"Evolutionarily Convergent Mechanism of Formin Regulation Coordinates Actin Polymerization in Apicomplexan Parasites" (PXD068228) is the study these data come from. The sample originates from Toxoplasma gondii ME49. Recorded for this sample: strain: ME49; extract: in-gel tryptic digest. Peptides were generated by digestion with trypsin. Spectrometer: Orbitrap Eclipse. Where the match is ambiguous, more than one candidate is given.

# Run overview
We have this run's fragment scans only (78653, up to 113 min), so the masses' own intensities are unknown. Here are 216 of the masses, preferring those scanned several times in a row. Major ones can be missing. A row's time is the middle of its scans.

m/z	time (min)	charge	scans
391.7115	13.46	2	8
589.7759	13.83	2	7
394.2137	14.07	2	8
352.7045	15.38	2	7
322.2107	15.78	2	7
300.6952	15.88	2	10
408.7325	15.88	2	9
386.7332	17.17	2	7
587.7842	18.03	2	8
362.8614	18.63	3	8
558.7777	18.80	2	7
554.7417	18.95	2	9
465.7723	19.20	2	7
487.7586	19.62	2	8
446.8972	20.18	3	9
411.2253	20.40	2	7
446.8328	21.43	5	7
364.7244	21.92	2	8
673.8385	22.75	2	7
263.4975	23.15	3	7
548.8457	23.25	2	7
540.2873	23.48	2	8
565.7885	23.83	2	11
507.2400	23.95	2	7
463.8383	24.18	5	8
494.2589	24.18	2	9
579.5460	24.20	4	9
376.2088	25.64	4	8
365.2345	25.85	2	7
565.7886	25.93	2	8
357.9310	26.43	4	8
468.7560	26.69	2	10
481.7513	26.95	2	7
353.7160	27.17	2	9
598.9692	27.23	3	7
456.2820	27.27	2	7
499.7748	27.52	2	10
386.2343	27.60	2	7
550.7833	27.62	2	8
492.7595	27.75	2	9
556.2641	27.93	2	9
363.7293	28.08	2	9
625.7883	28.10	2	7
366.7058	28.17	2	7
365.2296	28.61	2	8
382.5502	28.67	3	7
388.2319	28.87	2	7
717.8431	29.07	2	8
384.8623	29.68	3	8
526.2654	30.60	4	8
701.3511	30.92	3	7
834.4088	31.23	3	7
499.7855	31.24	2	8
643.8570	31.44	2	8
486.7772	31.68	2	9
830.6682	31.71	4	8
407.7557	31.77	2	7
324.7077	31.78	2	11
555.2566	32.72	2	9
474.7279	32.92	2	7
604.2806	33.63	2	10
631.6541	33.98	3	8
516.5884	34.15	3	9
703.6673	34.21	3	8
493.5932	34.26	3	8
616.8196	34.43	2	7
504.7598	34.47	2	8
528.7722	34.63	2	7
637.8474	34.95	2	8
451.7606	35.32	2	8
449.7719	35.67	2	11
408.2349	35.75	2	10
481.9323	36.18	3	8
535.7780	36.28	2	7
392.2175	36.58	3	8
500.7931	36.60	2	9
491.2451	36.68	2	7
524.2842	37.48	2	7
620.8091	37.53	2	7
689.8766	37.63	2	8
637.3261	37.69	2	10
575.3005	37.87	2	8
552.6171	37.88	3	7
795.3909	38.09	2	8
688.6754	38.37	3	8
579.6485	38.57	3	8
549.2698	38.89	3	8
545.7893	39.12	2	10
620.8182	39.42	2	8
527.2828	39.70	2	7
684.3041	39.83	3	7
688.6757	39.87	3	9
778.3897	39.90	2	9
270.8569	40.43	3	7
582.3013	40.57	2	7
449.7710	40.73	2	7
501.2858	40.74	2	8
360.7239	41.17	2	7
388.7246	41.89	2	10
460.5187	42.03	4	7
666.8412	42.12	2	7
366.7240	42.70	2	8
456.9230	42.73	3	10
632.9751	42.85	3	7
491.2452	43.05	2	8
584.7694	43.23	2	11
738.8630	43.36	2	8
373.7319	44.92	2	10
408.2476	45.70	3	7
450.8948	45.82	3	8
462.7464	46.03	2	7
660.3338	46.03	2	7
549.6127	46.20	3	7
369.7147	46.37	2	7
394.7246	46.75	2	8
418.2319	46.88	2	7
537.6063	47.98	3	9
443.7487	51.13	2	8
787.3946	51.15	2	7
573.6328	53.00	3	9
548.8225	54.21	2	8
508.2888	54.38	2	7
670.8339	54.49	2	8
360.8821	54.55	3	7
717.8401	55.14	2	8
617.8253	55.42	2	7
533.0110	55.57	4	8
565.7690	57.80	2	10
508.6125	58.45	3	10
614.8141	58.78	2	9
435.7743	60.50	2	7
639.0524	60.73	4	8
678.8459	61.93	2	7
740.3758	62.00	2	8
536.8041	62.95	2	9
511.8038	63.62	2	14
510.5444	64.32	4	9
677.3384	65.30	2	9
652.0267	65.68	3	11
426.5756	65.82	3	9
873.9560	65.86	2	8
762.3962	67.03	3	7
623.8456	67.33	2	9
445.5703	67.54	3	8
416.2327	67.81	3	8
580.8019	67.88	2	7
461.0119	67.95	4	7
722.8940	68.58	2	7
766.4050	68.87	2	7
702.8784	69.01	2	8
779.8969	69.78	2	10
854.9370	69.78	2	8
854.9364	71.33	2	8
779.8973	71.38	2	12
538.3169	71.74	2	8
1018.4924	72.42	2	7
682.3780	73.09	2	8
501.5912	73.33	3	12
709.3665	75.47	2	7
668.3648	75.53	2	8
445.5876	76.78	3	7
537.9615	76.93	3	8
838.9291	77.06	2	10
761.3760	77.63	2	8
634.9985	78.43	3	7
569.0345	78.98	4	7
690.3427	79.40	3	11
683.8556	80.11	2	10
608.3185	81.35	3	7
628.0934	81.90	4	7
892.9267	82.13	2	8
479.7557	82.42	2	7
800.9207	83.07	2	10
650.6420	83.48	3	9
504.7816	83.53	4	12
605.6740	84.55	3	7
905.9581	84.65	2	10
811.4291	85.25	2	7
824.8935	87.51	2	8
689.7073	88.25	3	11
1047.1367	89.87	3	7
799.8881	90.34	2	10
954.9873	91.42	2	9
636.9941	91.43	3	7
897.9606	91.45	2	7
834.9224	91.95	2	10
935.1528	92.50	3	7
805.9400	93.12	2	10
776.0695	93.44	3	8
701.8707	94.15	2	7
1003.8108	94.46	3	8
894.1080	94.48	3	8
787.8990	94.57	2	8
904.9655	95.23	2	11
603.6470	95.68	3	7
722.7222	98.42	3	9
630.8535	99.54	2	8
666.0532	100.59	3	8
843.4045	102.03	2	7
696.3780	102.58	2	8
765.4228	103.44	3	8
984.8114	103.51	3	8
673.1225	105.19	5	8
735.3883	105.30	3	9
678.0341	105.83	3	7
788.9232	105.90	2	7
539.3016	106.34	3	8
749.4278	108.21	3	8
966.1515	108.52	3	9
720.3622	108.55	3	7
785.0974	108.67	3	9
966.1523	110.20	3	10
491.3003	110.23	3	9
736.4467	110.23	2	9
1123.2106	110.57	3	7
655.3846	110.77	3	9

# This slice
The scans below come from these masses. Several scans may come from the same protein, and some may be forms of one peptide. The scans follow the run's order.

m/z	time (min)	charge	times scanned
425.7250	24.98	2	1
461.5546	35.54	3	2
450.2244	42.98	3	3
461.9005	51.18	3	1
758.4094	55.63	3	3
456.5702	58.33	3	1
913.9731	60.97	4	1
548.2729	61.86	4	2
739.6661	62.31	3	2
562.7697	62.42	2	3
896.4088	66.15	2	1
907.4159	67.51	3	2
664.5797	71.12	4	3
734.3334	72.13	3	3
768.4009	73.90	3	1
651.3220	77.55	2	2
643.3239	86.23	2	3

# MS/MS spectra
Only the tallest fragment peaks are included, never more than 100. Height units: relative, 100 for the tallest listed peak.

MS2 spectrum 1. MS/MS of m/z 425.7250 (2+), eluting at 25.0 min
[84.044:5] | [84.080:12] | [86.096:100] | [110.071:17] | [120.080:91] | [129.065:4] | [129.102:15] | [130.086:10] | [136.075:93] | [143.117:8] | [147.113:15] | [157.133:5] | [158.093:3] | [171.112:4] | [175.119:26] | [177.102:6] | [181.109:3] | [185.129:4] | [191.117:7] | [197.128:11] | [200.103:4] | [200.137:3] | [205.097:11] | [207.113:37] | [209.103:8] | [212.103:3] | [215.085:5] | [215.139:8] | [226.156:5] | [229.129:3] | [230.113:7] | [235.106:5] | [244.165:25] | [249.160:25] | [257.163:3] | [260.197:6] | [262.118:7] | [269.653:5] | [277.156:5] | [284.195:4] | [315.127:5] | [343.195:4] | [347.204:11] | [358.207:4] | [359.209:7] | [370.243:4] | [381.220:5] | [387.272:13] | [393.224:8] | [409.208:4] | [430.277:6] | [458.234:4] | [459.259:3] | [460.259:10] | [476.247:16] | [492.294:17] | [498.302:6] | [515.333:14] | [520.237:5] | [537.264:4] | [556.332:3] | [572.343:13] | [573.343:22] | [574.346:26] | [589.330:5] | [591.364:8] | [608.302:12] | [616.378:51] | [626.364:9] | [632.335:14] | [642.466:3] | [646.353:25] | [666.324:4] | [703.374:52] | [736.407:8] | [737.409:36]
Putative peptide: FGGIETAR
P(correct): 99%
Assignments:
  84.044 Imm-E-H2O
  86.096 Imm-L/I
  120.080 Imm-F
  158.093 y1-NH3
  175.119 y1
  177.102 a2
  205.097 b2
  229.129 y2-NH3
  230.113 y4-NH3^2+
  262.118 b3
  347.204 y3
  458.234 y4-H2O
  476.247 y4
  589.330 y5
  646.353 y6
  703.374 y7

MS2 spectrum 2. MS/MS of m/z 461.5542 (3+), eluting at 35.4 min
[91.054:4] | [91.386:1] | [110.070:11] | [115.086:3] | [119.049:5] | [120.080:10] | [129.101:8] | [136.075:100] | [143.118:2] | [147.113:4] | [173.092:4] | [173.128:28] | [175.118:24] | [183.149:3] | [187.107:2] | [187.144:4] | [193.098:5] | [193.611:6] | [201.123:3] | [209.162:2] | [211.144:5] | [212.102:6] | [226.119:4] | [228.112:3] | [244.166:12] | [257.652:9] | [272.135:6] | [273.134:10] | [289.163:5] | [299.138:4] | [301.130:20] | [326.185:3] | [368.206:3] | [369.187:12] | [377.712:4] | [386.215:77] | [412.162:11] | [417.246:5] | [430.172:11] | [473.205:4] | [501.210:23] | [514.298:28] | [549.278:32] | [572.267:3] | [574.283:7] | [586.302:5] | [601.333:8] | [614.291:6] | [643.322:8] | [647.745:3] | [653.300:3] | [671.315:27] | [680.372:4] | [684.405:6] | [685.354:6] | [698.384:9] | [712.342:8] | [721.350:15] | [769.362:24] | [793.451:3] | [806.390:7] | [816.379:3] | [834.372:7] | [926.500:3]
Putative peptide: HYEALGYYPNR
P(correct): 99%
Assignments:
  110.070 Imm-H
  136.075 Imm-Y
  175.118 y1
  193.611 y3^2+
  212.102 PN internal
  272.135 y2-NH3
  273.134 a2
  289.163 y2
  301.130 b2
  368.206 y3-H2O
  369.187 y3-NH3
  386.215 y3
  412.162 b3-H2O
  430.172 b3
  501.210 b4
  549.278 y4
  586.302 a5
  614.291 b5
  643.322 a6
  653.300 b6-H2O
  671.315 b6
  712.342 y5
  769.362 y6
  834.372 b7

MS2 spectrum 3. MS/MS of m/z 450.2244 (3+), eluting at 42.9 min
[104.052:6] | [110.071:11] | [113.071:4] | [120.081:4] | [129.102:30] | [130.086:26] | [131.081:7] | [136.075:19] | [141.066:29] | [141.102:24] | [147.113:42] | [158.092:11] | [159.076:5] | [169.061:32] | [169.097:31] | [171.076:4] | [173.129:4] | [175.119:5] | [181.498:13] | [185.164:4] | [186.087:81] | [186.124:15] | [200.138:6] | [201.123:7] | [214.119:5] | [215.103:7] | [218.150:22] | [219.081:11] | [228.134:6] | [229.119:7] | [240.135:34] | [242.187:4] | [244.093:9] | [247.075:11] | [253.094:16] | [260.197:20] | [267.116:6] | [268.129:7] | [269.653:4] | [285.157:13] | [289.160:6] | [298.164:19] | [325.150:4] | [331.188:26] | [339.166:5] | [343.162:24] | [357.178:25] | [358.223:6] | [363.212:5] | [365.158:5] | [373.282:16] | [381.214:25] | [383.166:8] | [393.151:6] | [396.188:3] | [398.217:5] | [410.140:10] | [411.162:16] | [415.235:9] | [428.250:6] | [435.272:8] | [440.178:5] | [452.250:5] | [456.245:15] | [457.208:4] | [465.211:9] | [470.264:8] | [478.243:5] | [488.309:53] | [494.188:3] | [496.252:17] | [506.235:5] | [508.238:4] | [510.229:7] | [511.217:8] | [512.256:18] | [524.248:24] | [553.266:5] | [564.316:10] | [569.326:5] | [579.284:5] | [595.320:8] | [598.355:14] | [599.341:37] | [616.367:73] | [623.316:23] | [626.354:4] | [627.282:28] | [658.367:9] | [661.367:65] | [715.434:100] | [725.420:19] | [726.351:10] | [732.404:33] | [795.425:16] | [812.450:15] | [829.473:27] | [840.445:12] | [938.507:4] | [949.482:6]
Putative peptide: GTDHIVVDMYAK
P(correct): 99%
Assignments:
  104.052 Imm-M
  110.071 Imm-H
  129.102 y1-H2O
  130.086 y1-NH3
  131.081 a2
  136.075 Imm-Y
  141.066 b2-H2O
  147.113 y1
  159.076 b2
  200.138 y2-H2O
  201.123 y2-NH3
  218.150 y2
  381.214 y3
  383.166 a4
  393.151 b4-H2O
  410.140 DMY internal
  411.162 b4
  496.252 a5
  506.235 b5-H2O
  512.256 y4
  524.248 b5
  595.320 a6
  623.316 b6
  627.282 y5
  726.351 y6
  938.507 y8

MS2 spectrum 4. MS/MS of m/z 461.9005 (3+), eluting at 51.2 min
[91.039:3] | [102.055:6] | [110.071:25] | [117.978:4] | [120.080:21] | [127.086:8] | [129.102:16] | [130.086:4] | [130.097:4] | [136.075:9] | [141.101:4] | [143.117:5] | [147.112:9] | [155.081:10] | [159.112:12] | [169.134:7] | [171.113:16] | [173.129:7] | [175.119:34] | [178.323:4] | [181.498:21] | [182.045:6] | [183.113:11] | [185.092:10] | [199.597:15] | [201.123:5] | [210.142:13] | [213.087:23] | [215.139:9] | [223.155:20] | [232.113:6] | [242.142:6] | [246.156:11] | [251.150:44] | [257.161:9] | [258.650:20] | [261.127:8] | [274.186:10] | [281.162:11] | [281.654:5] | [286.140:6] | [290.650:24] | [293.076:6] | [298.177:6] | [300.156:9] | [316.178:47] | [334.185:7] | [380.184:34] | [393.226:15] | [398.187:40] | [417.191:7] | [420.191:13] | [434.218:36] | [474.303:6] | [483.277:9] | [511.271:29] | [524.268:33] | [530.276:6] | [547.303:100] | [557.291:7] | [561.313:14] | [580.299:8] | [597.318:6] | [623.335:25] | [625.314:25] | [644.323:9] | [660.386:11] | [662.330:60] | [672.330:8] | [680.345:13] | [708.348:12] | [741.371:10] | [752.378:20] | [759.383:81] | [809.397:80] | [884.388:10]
Putative peptide: HLM[+15.9949]LNPDIC[+57.0215]VR
P(correct): 99%
Assignments:
  110.071 Imm-H
  175.119 y1
  185.092 PD-CO internal
  199.597 b3^2+
  213.087 PD internal
  223.155 a2
  251.150 b2
  257.161 y2-NH3
  261.127 LM[+15.9949] internal
  274.186 y2
  334.185 b3-CH4SO
  398.187 b3
  417.191 y3-NH3
  434.218 y3
  483.277 a4
  511.271 b4
  530.276 y4-NH3
  547.303 y4
  561.313 b5-CH4SO
  597.318 a5
  625.314 b5
  644.323 y5-H2O
  662.330 y5
  741.371 y6-H2O
  759.383 y6
Probable co-eluting peptide: LGEVMFAR/2 at m/z 461.74, with b2 171.113, y2 246.156, b3 300.156, y3 393.226, y4 524.268, y5 623.335, y6 752.378, y7 809.397

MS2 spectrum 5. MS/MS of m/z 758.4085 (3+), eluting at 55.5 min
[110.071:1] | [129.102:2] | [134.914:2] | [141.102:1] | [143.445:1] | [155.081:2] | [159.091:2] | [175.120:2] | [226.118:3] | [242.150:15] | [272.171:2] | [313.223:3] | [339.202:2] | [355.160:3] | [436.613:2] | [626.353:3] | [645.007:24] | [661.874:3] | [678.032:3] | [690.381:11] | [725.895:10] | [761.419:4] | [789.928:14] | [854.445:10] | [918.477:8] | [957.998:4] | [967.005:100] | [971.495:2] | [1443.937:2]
Putative peptide: AGIVPGAEGAAGAAGSPGAAALQRPR
P(correct): 90%
Assignments:
  155.081 PG internal
  175.120 y1
  226.118 PGA internal
  242.150 b3
  272.171 y2
  355.160 PGAE internal
  626.353 y13^2+
  661.874 y14^2+
  678.032 y23^3+
  690.381 y15^2+
  725.895 y16^2+
  761.419 y17^2+
  789.928 y18^2+
  854.445 y19^2+
  918.477 y21^2+
  957.998 y22-H2O^2+
  967.005 y22^2+

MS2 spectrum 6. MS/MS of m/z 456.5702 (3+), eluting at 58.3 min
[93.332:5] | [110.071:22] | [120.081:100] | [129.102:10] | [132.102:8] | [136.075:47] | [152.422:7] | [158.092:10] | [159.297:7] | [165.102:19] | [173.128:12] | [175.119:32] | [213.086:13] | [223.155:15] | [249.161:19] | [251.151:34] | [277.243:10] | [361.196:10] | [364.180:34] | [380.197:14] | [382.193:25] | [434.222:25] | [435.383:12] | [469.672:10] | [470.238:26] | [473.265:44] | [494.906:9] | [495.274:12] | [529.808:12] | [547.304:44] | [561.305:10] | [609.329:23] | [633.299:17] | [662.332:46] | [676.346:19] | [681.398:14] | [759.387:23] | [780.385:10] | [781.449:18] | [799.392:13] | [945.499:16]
Compared with scan 4, the neutral mass is about 15.99 Da lighter. Recurring here: scan 4's b2, y1, y3, y4, y5 and y6. Moved by the same mass: scan 4's b3 to 382.193, b4 to 495.274, b5 to 609.329.
Putative peptide: HLMLNPDIC[+57.0215]VR
P(correct): 99%
Assignments:
  110.071 Imm-H
  158.092 y1-NH3
  175.119 y1
  213.086 PD internal
  223.155 a2
  251.151 b2
  364.180 b3-H2O
  380.197 y6^2+
  382.193 b3
  434.222 y3
  495.274 b4
  547.304 y4
  609.329 b5
  662.332 y5
  759.387 y6

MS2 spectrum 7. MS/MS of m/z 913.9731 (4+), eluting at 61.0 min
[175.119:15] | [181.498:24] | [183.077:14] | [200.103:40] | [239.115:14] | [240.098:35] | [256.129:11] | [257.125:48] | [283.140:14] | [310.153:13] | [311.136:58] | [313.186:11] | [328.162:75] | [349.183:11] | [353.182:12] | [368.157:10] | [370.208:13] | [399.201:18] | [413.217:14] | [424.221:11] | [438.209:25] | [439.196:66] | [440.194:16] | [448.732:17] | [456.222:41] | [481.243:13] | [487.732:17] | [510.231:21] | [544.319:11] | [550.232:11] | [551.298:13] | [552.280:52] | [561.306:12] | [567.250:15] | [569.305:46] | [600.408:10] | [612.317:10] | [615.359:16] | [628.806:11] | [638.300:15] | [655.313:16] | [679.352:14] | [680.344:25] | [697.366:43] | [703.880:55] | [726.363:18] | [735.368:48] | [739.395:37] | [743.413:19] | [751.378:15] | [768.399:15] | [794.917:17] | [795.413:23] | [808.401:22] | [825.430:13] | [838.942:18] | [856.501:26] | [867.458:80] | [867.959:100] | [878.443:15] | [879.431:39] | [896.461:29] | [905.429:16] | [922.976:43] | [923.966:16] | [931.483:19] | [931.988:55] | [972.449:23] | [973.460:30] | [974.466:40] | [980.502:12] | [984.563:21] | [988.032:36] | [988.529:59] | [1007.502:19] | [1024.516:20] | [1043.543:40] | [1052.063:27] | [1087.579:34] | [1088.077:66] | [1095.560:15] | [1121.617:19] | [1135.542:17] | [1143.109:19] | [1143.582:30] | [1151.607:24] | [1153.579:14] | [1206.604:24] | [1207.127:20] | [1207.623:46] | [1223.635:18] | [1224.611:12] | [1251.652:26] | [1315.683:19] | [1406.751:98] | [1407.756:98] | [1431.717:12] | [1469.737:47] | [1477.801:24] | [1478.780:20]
Putative peptide: QQAQLQQAQQAQQAQLQGAQAPSTHQLQAQLQR
P(correct): 99%
Assignments:
  175.119 y1
  200.103 QA internal
  239.115 b2-H2O
  240.098 b2-NH3
  256.129 APS internal
  257.125 b2
  310.153 b3-H2O
  311.136 b3-NH3
  313.186 AQL internal
  328.162 b3
  370.208 QLQ internal
  399.201 AQQA internal
  438.209 b4-H2O
  439.196 b4-NH3
  456.222 b4
  544.319 y4
  551.298 b5-H2O
  552.280 b5-NH3
  561.306 y9^2+
  569.305 b5
  615.359 y5
  679.352 b6-H2O
  680.344 b6-NH3
  697.366 b6
  703.880 y12^2+
  739.395 y13^2+
  743.413 y6
  794.917 y14-NH3^2+
  795.413 y14-NH3^2+ isotope
  808.401 b7-NH3
  825.430 b7
  838.942 y15^2+
  856.501 y7
  867.458 y16^2+
  867.959 y16^2+ isotope
  878.443 b8-H2O
  879.431 b8-NH3
  896.461 b8
  922.976 y17-NH3^2+
  931.483 y17^2+
  984.563 y8
  988.032 y18^2+
  988.529 y18^2+ isotope
  1007.502 b9-NH3
  1024.516 b9
  1043.543 y19-NH3^2+
  1052.063 y19^2+
  1087.579 y20^2+
  1088.077 y20^2+ isotope
  1121.617 y9
  1135.542 b10-NH3
  1143.109 y21-NH3^2+
  1151.607 y21^2+
  1206.604 b11-NH3
  1207.127 y22-NH3^2+
  1207.623 y22-NH3^2+ isotope
  1406.751 y12
  1407.756 y12 isotope
  1469.737 y27-H2O^2+
  1477.801 y13
  1478.780 y27^2+

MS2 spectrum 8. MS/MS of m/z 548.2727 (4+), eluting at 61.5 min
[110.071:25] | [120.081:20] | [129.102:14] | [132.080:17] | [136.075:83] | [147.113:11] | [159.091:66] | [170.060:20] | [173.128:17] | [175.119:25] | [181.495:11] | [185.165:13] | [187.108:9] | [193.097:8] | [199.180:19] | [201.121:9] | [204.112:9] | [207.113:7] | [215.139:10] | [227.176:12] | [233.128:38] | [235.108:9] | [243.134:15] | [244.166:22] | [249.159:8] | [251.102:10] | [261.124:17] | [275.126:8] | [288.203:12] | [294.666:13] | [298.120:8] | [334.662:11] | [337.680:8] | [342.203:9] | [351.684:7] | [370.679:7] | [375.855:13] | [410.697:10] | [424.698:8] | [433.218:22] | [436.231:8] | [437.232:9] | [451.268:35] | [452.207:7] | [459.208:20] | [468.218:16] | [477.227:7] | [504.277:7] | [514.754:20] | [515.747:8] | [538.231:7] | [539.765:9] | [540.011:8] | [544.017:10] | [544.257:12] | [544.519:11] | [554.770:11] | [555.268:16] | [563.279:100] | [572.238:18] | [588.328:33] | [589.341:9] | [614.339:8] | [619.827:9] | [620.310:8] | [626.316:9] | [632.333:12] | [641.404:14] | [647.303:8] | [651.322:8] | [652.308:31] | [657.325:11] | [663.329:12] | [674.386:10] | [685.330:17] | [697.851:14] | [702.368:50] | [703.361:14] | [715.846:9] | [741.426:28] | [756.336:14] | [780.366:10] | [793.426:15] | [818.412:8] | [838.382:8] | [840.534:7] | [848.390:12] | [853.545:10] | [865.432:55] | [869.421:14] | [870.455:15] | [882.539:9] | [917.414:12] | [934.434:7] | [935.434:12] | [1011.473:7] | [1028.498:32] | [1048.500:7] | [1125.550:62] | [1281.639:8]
Putative peptide: WQHHLYSLPYYNHYLR
P(correct): 99%
Assignments:
  110.071 Imm-H
  136.075 Imm-Y
  159.091 Imm-W
  175.119 y1
  233.128 PY-CO internal
  251.102 YS internal
  261.124 PY internal
  275.126 HH internal
  288.203 y2
  294.666 y4^2+
  298.120 b2-NH3
  351.684 y5^2+
  375.855 y8^3+
  424.698 b6-NH3^2+
  433.218 y6^2+
  451.268 y3
  452.207 b3
  468.218 b7-NH3^2+
  514.754 y7^2+
  538.231 PYYN internal
  544.017 parent-NH3^4+
  554.770 y8-NH3^2+
  563.279 y8^2+
  572.238 b4-NH3
  588.328 y4
  619.827 y9^2+
  663.329 b10^2+
  685.330 b5-NH3
  702.368 y5
  848.390 b6-NH3
  865.432 y6
  934.434 b7-H2O
  1011.473 y7-NH3
  1028.498 y7
  1048.500 b8-NH3
  1125.550 y8

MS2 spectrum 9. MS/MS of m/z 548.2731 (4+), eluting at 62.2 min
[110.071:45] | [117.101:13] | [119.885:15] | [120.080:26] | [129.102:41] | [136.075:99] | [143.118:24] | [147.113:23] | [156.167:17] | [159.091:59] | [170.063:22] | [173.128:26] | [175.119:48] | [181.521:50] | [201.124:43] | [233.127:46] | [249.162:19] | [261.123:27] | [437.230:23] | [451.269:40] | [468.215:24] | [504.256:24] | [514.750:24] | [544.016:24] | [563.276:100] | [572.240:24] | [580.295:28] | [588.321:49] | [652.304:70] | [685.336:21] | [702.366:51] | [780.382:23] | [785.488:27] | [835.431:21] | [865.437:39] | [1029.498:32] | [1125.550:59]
Same precursor as scan 8. The peaks in common include scan 8's y1, y3, y4, y5, y6, y7^2+, y8 and y8^2+.
Putative peptide: WQHHLYSLPYYNHYLR
P(correct): 99%
Assignments:
  110.071 Imm-H
  136.075 Imm-Y
  159.091 Imm-W
  173.128 SL-CO internal
  175.119 y1
  201.124 SL internal
  233.127 PY-CO internal
  261.123 PY internal
  451.269 y3
  468.215 b7-NH3^2+
  514.750 y7^2+
  544.016 parent-NH3^4+
  563.276 y8^2+
  572.240 b4-NH3
  580.295 y13^3+
  588.321 y4
  685.336 y5-NH3
  702.366 y5
  865.437 y6
  1125.550 y8

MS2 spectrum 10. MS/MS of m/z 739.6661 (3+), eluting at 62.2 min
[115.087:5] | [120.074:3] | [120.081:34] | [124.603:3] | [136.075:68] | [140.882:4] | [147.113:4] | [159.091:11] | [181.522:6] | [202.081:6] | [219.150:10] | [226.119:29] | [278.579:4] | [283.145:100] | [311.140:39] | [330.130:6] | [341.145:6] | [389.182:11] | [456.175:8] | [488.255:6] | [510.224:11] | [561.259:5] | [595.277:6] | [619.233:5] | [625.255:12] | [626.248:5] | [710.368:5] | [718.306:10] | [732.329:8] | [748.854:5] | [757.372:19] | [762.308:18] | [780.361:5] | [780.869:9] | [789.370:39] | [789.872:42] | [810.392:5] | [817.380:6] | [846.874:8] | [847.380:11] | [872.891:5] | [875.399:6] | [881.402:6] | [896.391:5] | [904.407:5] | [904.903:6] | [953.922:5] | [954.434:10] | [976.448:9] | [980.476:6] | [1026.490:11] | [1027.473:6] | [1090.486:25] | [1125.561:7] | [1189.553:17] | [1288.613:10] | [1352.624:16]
Putative peptide: YFVDDPQYVNTLHDSM[+15.9949]EK
P(correct): 99%
Assignments:
  120.081 Imm-F
  136.075 Imm-Y
  147.113 y1
  226.119 PQ internal
  283.145 a2
  311.140 b2
  330.130 VDD internal
  341.145 DPQ internal
  389.182 PQY internal
  456.175 DDPQ internal
  488.255 PQYV internal
  510.224 y4
  595.277 y10^2+
  625.255 y5
  732.329 y12-NH3^2+
  757.372 y13-CH4SO^2+
  762.308 y6
  780.361 y13-H2O^2+
  780.869 y13-NH3^2+
  789.370 y13^2+
  789.872 y13^2+ isotope
  846.874 y14^2+
  847.380 y14^2+ isotope
  875.399 y7
  904.407 y15^2+
  904.903 y15^2+ isotope
  953.922 y16^2+
  976.448 y8
  1026.490 y9-CH4SO
  1027.473 y17^2+
  1090.486 y9
  1125.561 y10-CH4SO
  1189.553 y10
  1288.613 y11-CH4SO
  1352.624 y11

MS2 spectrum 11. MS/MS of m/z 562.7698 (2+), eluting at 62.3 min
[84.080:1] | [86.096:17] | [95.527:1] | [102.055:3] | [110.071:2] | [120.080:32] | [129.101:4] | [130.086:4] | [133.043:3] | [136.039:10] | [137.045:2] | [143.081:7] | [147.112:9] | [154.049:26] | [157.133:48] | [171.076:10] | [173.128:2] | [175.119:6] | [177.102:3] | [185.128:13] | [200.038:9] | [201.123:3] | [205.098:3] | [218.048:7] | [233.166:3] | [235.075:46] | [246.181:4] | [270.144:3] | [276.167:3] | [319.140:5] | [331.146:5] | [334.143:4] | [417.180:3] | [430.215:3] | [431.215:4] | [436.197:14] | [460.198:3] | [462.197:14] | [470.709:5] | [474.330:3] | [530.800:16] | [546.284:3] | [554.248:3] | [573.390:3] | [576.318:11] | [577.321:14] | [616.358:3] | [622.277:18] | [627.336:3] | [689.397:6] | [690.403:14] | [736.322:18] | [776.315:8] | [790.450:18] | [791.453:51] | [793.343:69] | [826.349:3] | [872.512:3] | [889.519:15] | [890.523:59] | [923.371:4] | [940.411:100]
Putative peptide: AIFGNWC[+57.0215]TR
P(correct): 99%
Assignments:
  86.096 Imm-L/I
  120.080 Imm-F
  133.043 Imm-C(cam)
  157.133 a2
  175.119 y1
  177.102 FG-CO internal
  185.128 b2
  205.098 FG internal
  276.167 y2
  319.140 FGN internal
  436.197 y3
  462.197 y7-NH3^2+
  470.709 y7^2+
  622.277 y4
  736.322 y5
  776.315 y6-NH3
  793.343 y6
  940.411 y7

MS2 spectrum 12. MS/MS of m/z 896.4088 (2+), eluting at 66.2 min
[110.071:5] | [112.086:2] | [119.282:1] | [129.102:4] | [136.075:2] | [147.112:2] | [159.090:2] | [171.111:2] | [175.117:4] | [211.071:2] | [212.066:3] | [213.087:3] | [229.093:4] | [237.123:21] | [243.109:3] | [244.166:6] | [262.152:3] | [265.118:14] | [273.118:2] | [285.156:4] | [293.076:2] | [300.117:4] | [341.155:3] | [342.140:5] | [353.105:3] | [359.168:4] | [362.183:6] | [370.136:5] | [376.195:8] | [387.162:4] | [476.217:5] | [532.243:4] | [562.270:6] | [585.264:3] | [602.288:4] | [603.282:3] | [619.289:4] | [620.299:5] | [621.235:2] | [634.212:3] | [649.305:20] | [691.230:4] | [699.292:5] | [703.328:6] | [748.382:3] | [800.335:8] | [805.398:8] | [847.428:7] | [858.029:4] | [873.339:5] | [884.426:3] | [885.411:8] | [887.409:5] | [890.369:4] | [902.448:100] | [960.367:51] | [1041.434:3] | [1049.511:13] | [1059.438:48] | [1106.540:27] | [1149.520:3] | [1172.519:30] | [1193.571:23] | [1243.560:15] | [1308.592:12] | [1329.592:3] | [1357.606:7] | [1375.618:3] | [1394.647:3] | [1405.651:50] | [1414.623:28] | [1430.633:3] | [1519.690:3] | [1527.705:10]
Putative peptide: GTNNPDSGFPGVSWNSR
P(correct): 99%
Assignments:
  112.086 Imm-R-NH3
  159.090 Imm-W
  175.117 y1
  213.087 PD internal
  229.093 NN internal
  262.152 y2
  273.118 b3
  300.117 PDS internal
  359.168 y3-NH3
  370.136 b4-NH3
  376.195 y3
  387.162 b4
  562.270 y4
  649.305 y5
  703.328 y13^2+
  748.382 y6
  805.398 y7
  873.339 b9-NH3
  885.411 y8-NH3
  887.409 parent-H2O^2+
  890.369 b9
  902.448 y8
  1049.511 y9
  1106.540 y10
  1193.571 y11
  1308.592 y12
  1405.651 y13
  1519.690 y14

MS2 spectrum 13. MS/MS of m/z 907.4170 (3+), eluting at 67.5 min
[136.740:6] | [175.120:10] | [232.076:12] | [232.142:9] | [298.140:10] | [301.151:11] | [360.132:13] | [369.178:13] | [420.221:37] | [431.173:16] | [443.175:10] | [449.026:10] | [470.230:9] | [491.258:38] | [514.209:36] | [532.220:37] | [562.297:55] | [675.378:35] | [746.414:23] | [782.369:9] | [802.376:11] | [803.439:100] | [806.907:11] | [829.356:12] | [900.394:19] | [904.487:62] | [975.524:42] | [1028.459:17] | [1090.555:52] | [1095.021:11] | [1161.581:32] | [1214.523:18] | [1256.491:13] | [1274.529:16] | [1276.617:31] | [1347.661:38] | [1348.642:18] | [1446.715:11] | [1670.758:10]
Putative peptide: AC[+57.0215]AGATPEAATGSEVADADATGALAASTGR
P(correct): 99%
Assignments:
  175.120 y1
  232.076 b2
  232.142 y2
  298.140 PEA internal
  301.151 AGAT internal
  360.132 b4
  369.178 PEAA internal
  420.221 y4
  431.173 b5
  491.258 y5
  514.209 b6-H2O
  532.220 b6
  562.297 y6
  675.378 y7
  746.414 y8
  803.439 y9
  829.356 b9
  900.394 b10
  904.487 y10
  975.524 y11
  1090.555 y12
  1095.021 y24^2+
  1161.581 y13
  1274.529 b14
  1276.617 y14
  1347.661 y15
  1446.715 y16

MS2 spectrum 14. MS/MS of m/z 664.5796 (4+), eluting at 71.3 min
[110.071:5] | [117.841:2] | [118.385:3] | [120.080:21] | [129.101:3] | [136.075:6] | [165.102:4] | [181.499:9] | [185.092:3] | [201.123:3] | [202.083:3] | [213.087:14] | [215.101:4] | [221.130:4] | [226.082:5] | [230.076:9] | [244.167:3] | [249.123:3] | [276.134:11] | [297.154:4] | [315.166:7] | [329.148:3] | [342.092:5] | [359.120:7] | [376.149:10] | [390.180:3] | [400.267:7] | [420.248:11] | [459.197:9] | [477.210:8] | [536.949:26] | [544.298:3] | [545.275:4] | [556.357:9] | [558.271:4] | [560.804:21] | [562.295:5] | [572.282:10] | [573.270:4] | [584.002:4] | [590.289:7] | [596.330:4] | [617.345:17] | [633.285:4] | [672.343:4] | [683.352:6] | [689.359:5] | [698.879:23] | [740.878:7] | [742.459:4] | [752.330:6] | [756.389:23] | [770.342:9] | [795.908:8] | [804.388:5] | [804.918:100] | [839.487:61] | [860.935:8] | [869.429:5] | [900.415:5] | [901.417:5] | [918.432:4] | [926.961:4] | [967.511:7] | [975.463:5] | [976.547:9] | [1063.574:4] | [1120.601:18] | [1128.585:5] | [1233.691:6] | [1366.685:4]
Putative peptide: FQNSIVDNEPDYLGSHPWGVRPK
P(correct): 99%
Assignments:
  110.071 Imm-H
  120.080 Imm-F
  129.101 y1-H2O
  136.075 Imm-Y
  185.092 PD-CO internal
  201.123 SI internal
  202.083 NS internal
  213.087 PD internal
  215.101 VD internal
  230.076 DN internal
  244.167 y2
  276.134 b2
  297.154 NSI-H2O internal
  315.166 NSI internal
  329.148 VDN internal
  359.120 DNE internal
  376.149 PDY internal
  390.180 b3
  400.267 y3
  420.248 y7^2+
  459.197 b4-H2O
  477.210 b4
  536.949 y14^3+
  556.357 y5
  560.804 y10^2+
  562.295 a5
  572.282 b5-H2O
  573.270 b5-NH3
  590.289 b5
  596.330 PWGVR internal
  617.345 y11^2+
  633.285 PDYLGS internal
  672.343 b6-NH3
  689.359 b6
  698.879 y12^2+
  756.389 y13^2+
  795.908 y14-H2O^2+
  804.388 b7
  804.918 y14^2+
  839.487 y7
  860.935 y15-NH3^2+
  900.415 b8-H2O
  901.417 b8-H2O isotope
  918.432 b8
  975.463 y17-NH3^2+
  976.547 y8
  1063.574 y9
  1120.601 y10
  1233.691 y11

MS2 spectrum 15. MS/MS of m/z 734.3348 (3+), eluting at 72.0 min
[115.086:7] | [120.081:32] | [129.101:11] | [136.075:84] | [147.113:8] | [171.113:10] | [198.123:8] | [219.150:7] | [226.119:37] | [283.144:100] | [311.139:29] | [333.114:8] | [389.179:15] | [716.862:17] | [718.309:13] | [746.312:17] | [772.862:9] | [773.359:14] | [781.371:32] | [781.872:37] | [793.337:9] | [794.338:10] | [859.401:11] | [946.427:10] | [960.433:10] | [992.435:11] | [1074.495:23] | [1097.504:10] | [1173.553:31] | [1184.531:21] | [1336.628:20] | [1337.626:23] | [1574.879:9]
Relative to scan 10, the neutral mass is about 15.99 Da lighter. Shared peaks include that scan's b2 and y1. Shifted by that mass: that scan's y6 to 746.312, y7 to 859.401, y8 to 960.433, y9 to 1074.495, y10 to 1173.553.
Putative peptide: YFVDDPQYVNTLHDSMEK
P(correct): 99%
Assignments:
  120.081 Imm-F
  129.101 y1-H2O
  136.075 Imm-Y
  147.113 y1
  198.123 PQ-CO internal
  226.119 PQ internal
  283.144 a2
  311.139 b2
  389.179 y3-H2O
  746.312 y6
  772.862 y13-NH3^2+
  773.359 y13-NH3^2+ isotope
  781.371 y13^2+
  781.872 y13^2+ isotope
  859.401 y7
  960.433 y8
  1074.495 y9
  1173.553 y10
  1336.628 y11
  1337.626 y11 isotope

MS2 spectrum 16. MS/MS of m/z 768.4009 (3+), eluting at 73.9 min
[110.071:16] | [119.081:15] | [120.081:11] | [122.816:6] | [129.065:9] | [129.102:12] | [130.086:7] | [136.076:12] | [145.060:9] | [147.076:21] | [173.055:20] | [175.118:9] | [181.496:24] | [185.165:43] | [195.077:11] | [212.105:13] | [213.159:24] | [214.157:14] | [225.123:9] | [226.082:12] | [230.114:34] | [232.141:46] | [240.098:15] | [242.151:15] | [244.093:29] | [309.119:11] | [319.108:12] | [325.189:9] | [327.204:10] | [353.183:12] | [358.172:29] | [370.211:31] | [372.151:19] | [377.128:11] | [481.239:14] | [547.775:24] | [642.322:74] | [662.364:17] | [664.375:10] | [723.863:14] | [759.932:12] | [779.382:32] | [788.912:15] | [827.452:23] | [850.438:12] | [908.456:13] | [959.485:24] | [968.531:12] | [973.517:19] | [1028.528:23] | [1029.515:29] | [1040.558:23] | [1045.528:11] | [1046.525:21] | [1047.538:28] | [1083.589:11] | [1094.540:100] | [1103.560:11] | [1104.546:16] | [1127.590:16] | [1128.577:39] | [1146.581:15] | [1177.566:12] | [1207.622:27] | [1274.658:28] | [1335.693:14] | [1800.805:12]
Putative peptide: TQQLQQLQQLPFAHPTPDGR
P(correct): 99%
Assignments:
  110.071 Imm-H
  120.081 Imm-F
  175.118 y1
  212.105 b2-H2O
  230.114 b2
  232.141 y2
  358.172 b3
  370.211 QQL internal
  547.775 y10^2+
  642.322 y6
  723.863 y13-NH3^2+
  779.382 y7
  788.912 y14^2+
  908.456 y16-NH3^2+
  973.517 y17^2+
  1094.540 y10
  1207.622 y11
  1335.693 y12

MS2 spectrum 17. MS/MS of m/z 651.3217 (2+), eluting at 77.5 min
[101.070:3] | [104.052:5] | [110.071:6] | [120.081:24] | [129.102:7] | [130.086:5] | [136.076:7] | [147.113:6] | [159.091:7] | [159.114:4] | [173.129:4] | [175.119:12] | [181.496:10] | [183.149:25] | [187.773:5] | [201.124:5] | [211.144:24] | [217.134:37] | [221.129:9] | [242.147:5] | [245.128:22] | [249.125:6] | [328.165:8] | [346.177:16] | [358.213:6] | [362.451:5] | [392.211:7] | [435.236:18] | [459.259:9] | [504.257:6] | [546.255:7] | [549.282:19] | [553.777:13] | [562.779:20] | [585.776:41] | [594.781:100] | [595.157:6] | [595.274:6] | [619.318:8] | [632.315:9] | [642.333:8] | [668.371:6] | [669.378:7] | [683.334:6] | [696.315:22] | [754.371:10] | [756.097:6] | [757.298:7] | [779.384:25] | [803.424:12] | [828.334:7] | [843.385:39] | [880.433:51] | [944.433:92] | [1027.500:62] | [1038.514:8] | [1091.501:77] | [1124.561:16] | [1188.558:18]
Putative peptide: LPFTFM[+15.9949]NPYR
P(correct): 99%
Assignments:
  104.052 Imm-M
  120.081 Imm-F
  136.076 Imm-Y
  175.119 y1
  183.149 a2
  211.144 b2
  217.134 PF-CO internal
  221.129 FT-CO internal
  245.128 PF internal
  249.125 FT internal
  328.165 PFT-H2O internal
  346.177 PFT internal
  358.213 b3
  435.236 y3
  459.259 b4
  546.255 y8^2+
  549.282 y4
  562.779 y9-CH4SO^2+
  585.776 y9-H2O^2+
  594.781 y9^2+
  632.315 y5-CH4SO
  696.315 y5
  779.384 y6-CH4SO
  843.385 y6
  880.433 y7-CH4SO
  944.433 y7
  1027.500 y8-CH4SO
  1091.501 y8
  1124.561 y9-CH4SO
  1188.558 y9

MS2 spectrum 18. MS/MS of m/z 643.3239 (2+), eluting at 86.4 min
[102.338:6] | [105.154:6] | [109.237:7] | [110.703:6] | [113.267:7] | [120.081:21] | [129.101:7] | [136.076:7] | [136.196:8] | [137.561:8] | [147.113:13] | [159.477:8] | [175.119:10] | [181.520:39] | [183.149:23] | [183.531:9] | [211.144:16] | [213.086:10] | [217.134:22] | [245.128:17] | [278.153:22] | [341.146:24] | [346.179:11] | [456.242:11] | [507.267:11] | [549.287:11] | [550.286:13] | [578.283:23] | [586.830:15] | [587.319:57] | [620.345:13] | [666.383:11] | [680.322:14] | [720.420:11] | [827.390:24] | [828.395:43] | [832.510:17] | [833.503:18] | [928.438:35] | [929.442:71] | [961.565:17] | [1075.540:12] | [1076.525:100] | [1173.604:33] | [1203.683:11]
Relative to scan 17, the neutral mass is about 16.00 Da lighter. Recurring here: that scan's b2, y1 and y4. Shifted by that mass: scan 17's y5 to 680.322, y6 to 827.390, y7 to 928.438.
Putative peptide: LPFTFMNPYR
P(correct): 99%
Assignments:
  120.081 Imm-F
  136.076 Imm-Y
  175.119 y1
  183.149 a2
  211.144 b2
  549.287 y4
  680.322 y5
  827.390 y6
  928.438 y7

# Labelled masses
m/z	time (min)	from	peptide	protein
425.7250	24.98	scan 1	FGGIETAR	AP2XI3
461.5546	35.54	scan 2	HYEALGYYPNR	NADH-ubiquinone reductase complex 1 MLRQ subunit (A0A125YY21)
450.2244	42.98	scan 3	GTDHIVVDMYAK	NADH-ubiquinone reductase complex 1 MLRQ subunit (A0A125YY21)
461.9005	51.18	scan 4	HLM[+15.9949]LNPDIC[+57.0215]VR	NADH-ubiquinone reductase complex 1 MLRQ subunit (A0A125YY21)
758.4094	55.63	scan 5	AGIVPGAEGAAGAAGSPGAAALQRPR	AP2XI3
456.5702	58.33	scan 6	HLMLNPDIC[+57.0215]VR	NADH-ubiquinone reductase complex 1 MLRQ subunit (A0A125YY21)
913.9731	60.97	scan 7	QQAQLQQAQQAQQAQLQGAQAPSTHQLQAQLQR	AP2XI3
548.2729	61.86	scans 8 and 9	WQHHLYSLPYYNHYLR	NADH-ubiquinone reductase complex 1 MLRQ subunit (A0A125YY21)
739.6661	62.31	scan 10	YFVDDPQYVNTLHDSM[+15.9949]EK	NADH-ubiquinone reductase complex 1 MLRQ subunit (A0A125YY21)
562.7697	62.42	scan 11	AIFGNWC[+57.0215]TR	NADH-ubiquinone reductase complex 1 MLRQ subunit (A0A125YY21)
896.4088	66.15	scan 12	GTNNPDSGFPGVSWNSR	AP2XI3
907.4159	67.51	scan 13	AC[+57.0215]AGATPEAATGSEVADADATGALAASTGR	AP2XI3
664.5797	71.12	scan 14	FQNSIVDNEPDYLGSHPWGVRPK	NADH-ubiquinone reductase complex 1 MLRQ subunit (A0A125YY21)
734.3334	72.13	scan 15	YFVDDPQYVNTLHDSMEK	NADH-ubiquinone reductase complex 1 MLRQ subunit (A0A125YY21)
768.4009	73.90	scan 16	TQQLQQLQQLPFAHPTPDGR	AP2XI3
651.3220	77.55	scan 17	LPFTFM[+15.9949]NPYR	NADH-ubiquinone reductase complex 1 MLRQ subunit (A0A125YY21)
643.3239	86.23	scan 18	LPFTFMNPYR	NADH-ubiquinone reductase complex 1 MLRQ subunit (A0A125YY21)

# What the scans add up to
- Scans 1, 5, 7, 12, 13 and 16: 6 peptides of AP2 domain transcription factor AP2XI-3 (AP2XI3, S8ERW4). These scans cover residues 810-839, 980-1005, 1020-1036, 1061-1068 and 1091-1143 of its 1399 residues.
- Scans 2, 3, 4, 6, 8, 9, 10, 11, 14, 15, 17 and 18: 8 peptides of NADH-ubiquinone reductase complex 1 MLRQ subunit (TGME49_306670, A0A125YY21). These scans cover residues 48-68, 101-111, 123-138, 144-166 and 174-212 of its 220 residues.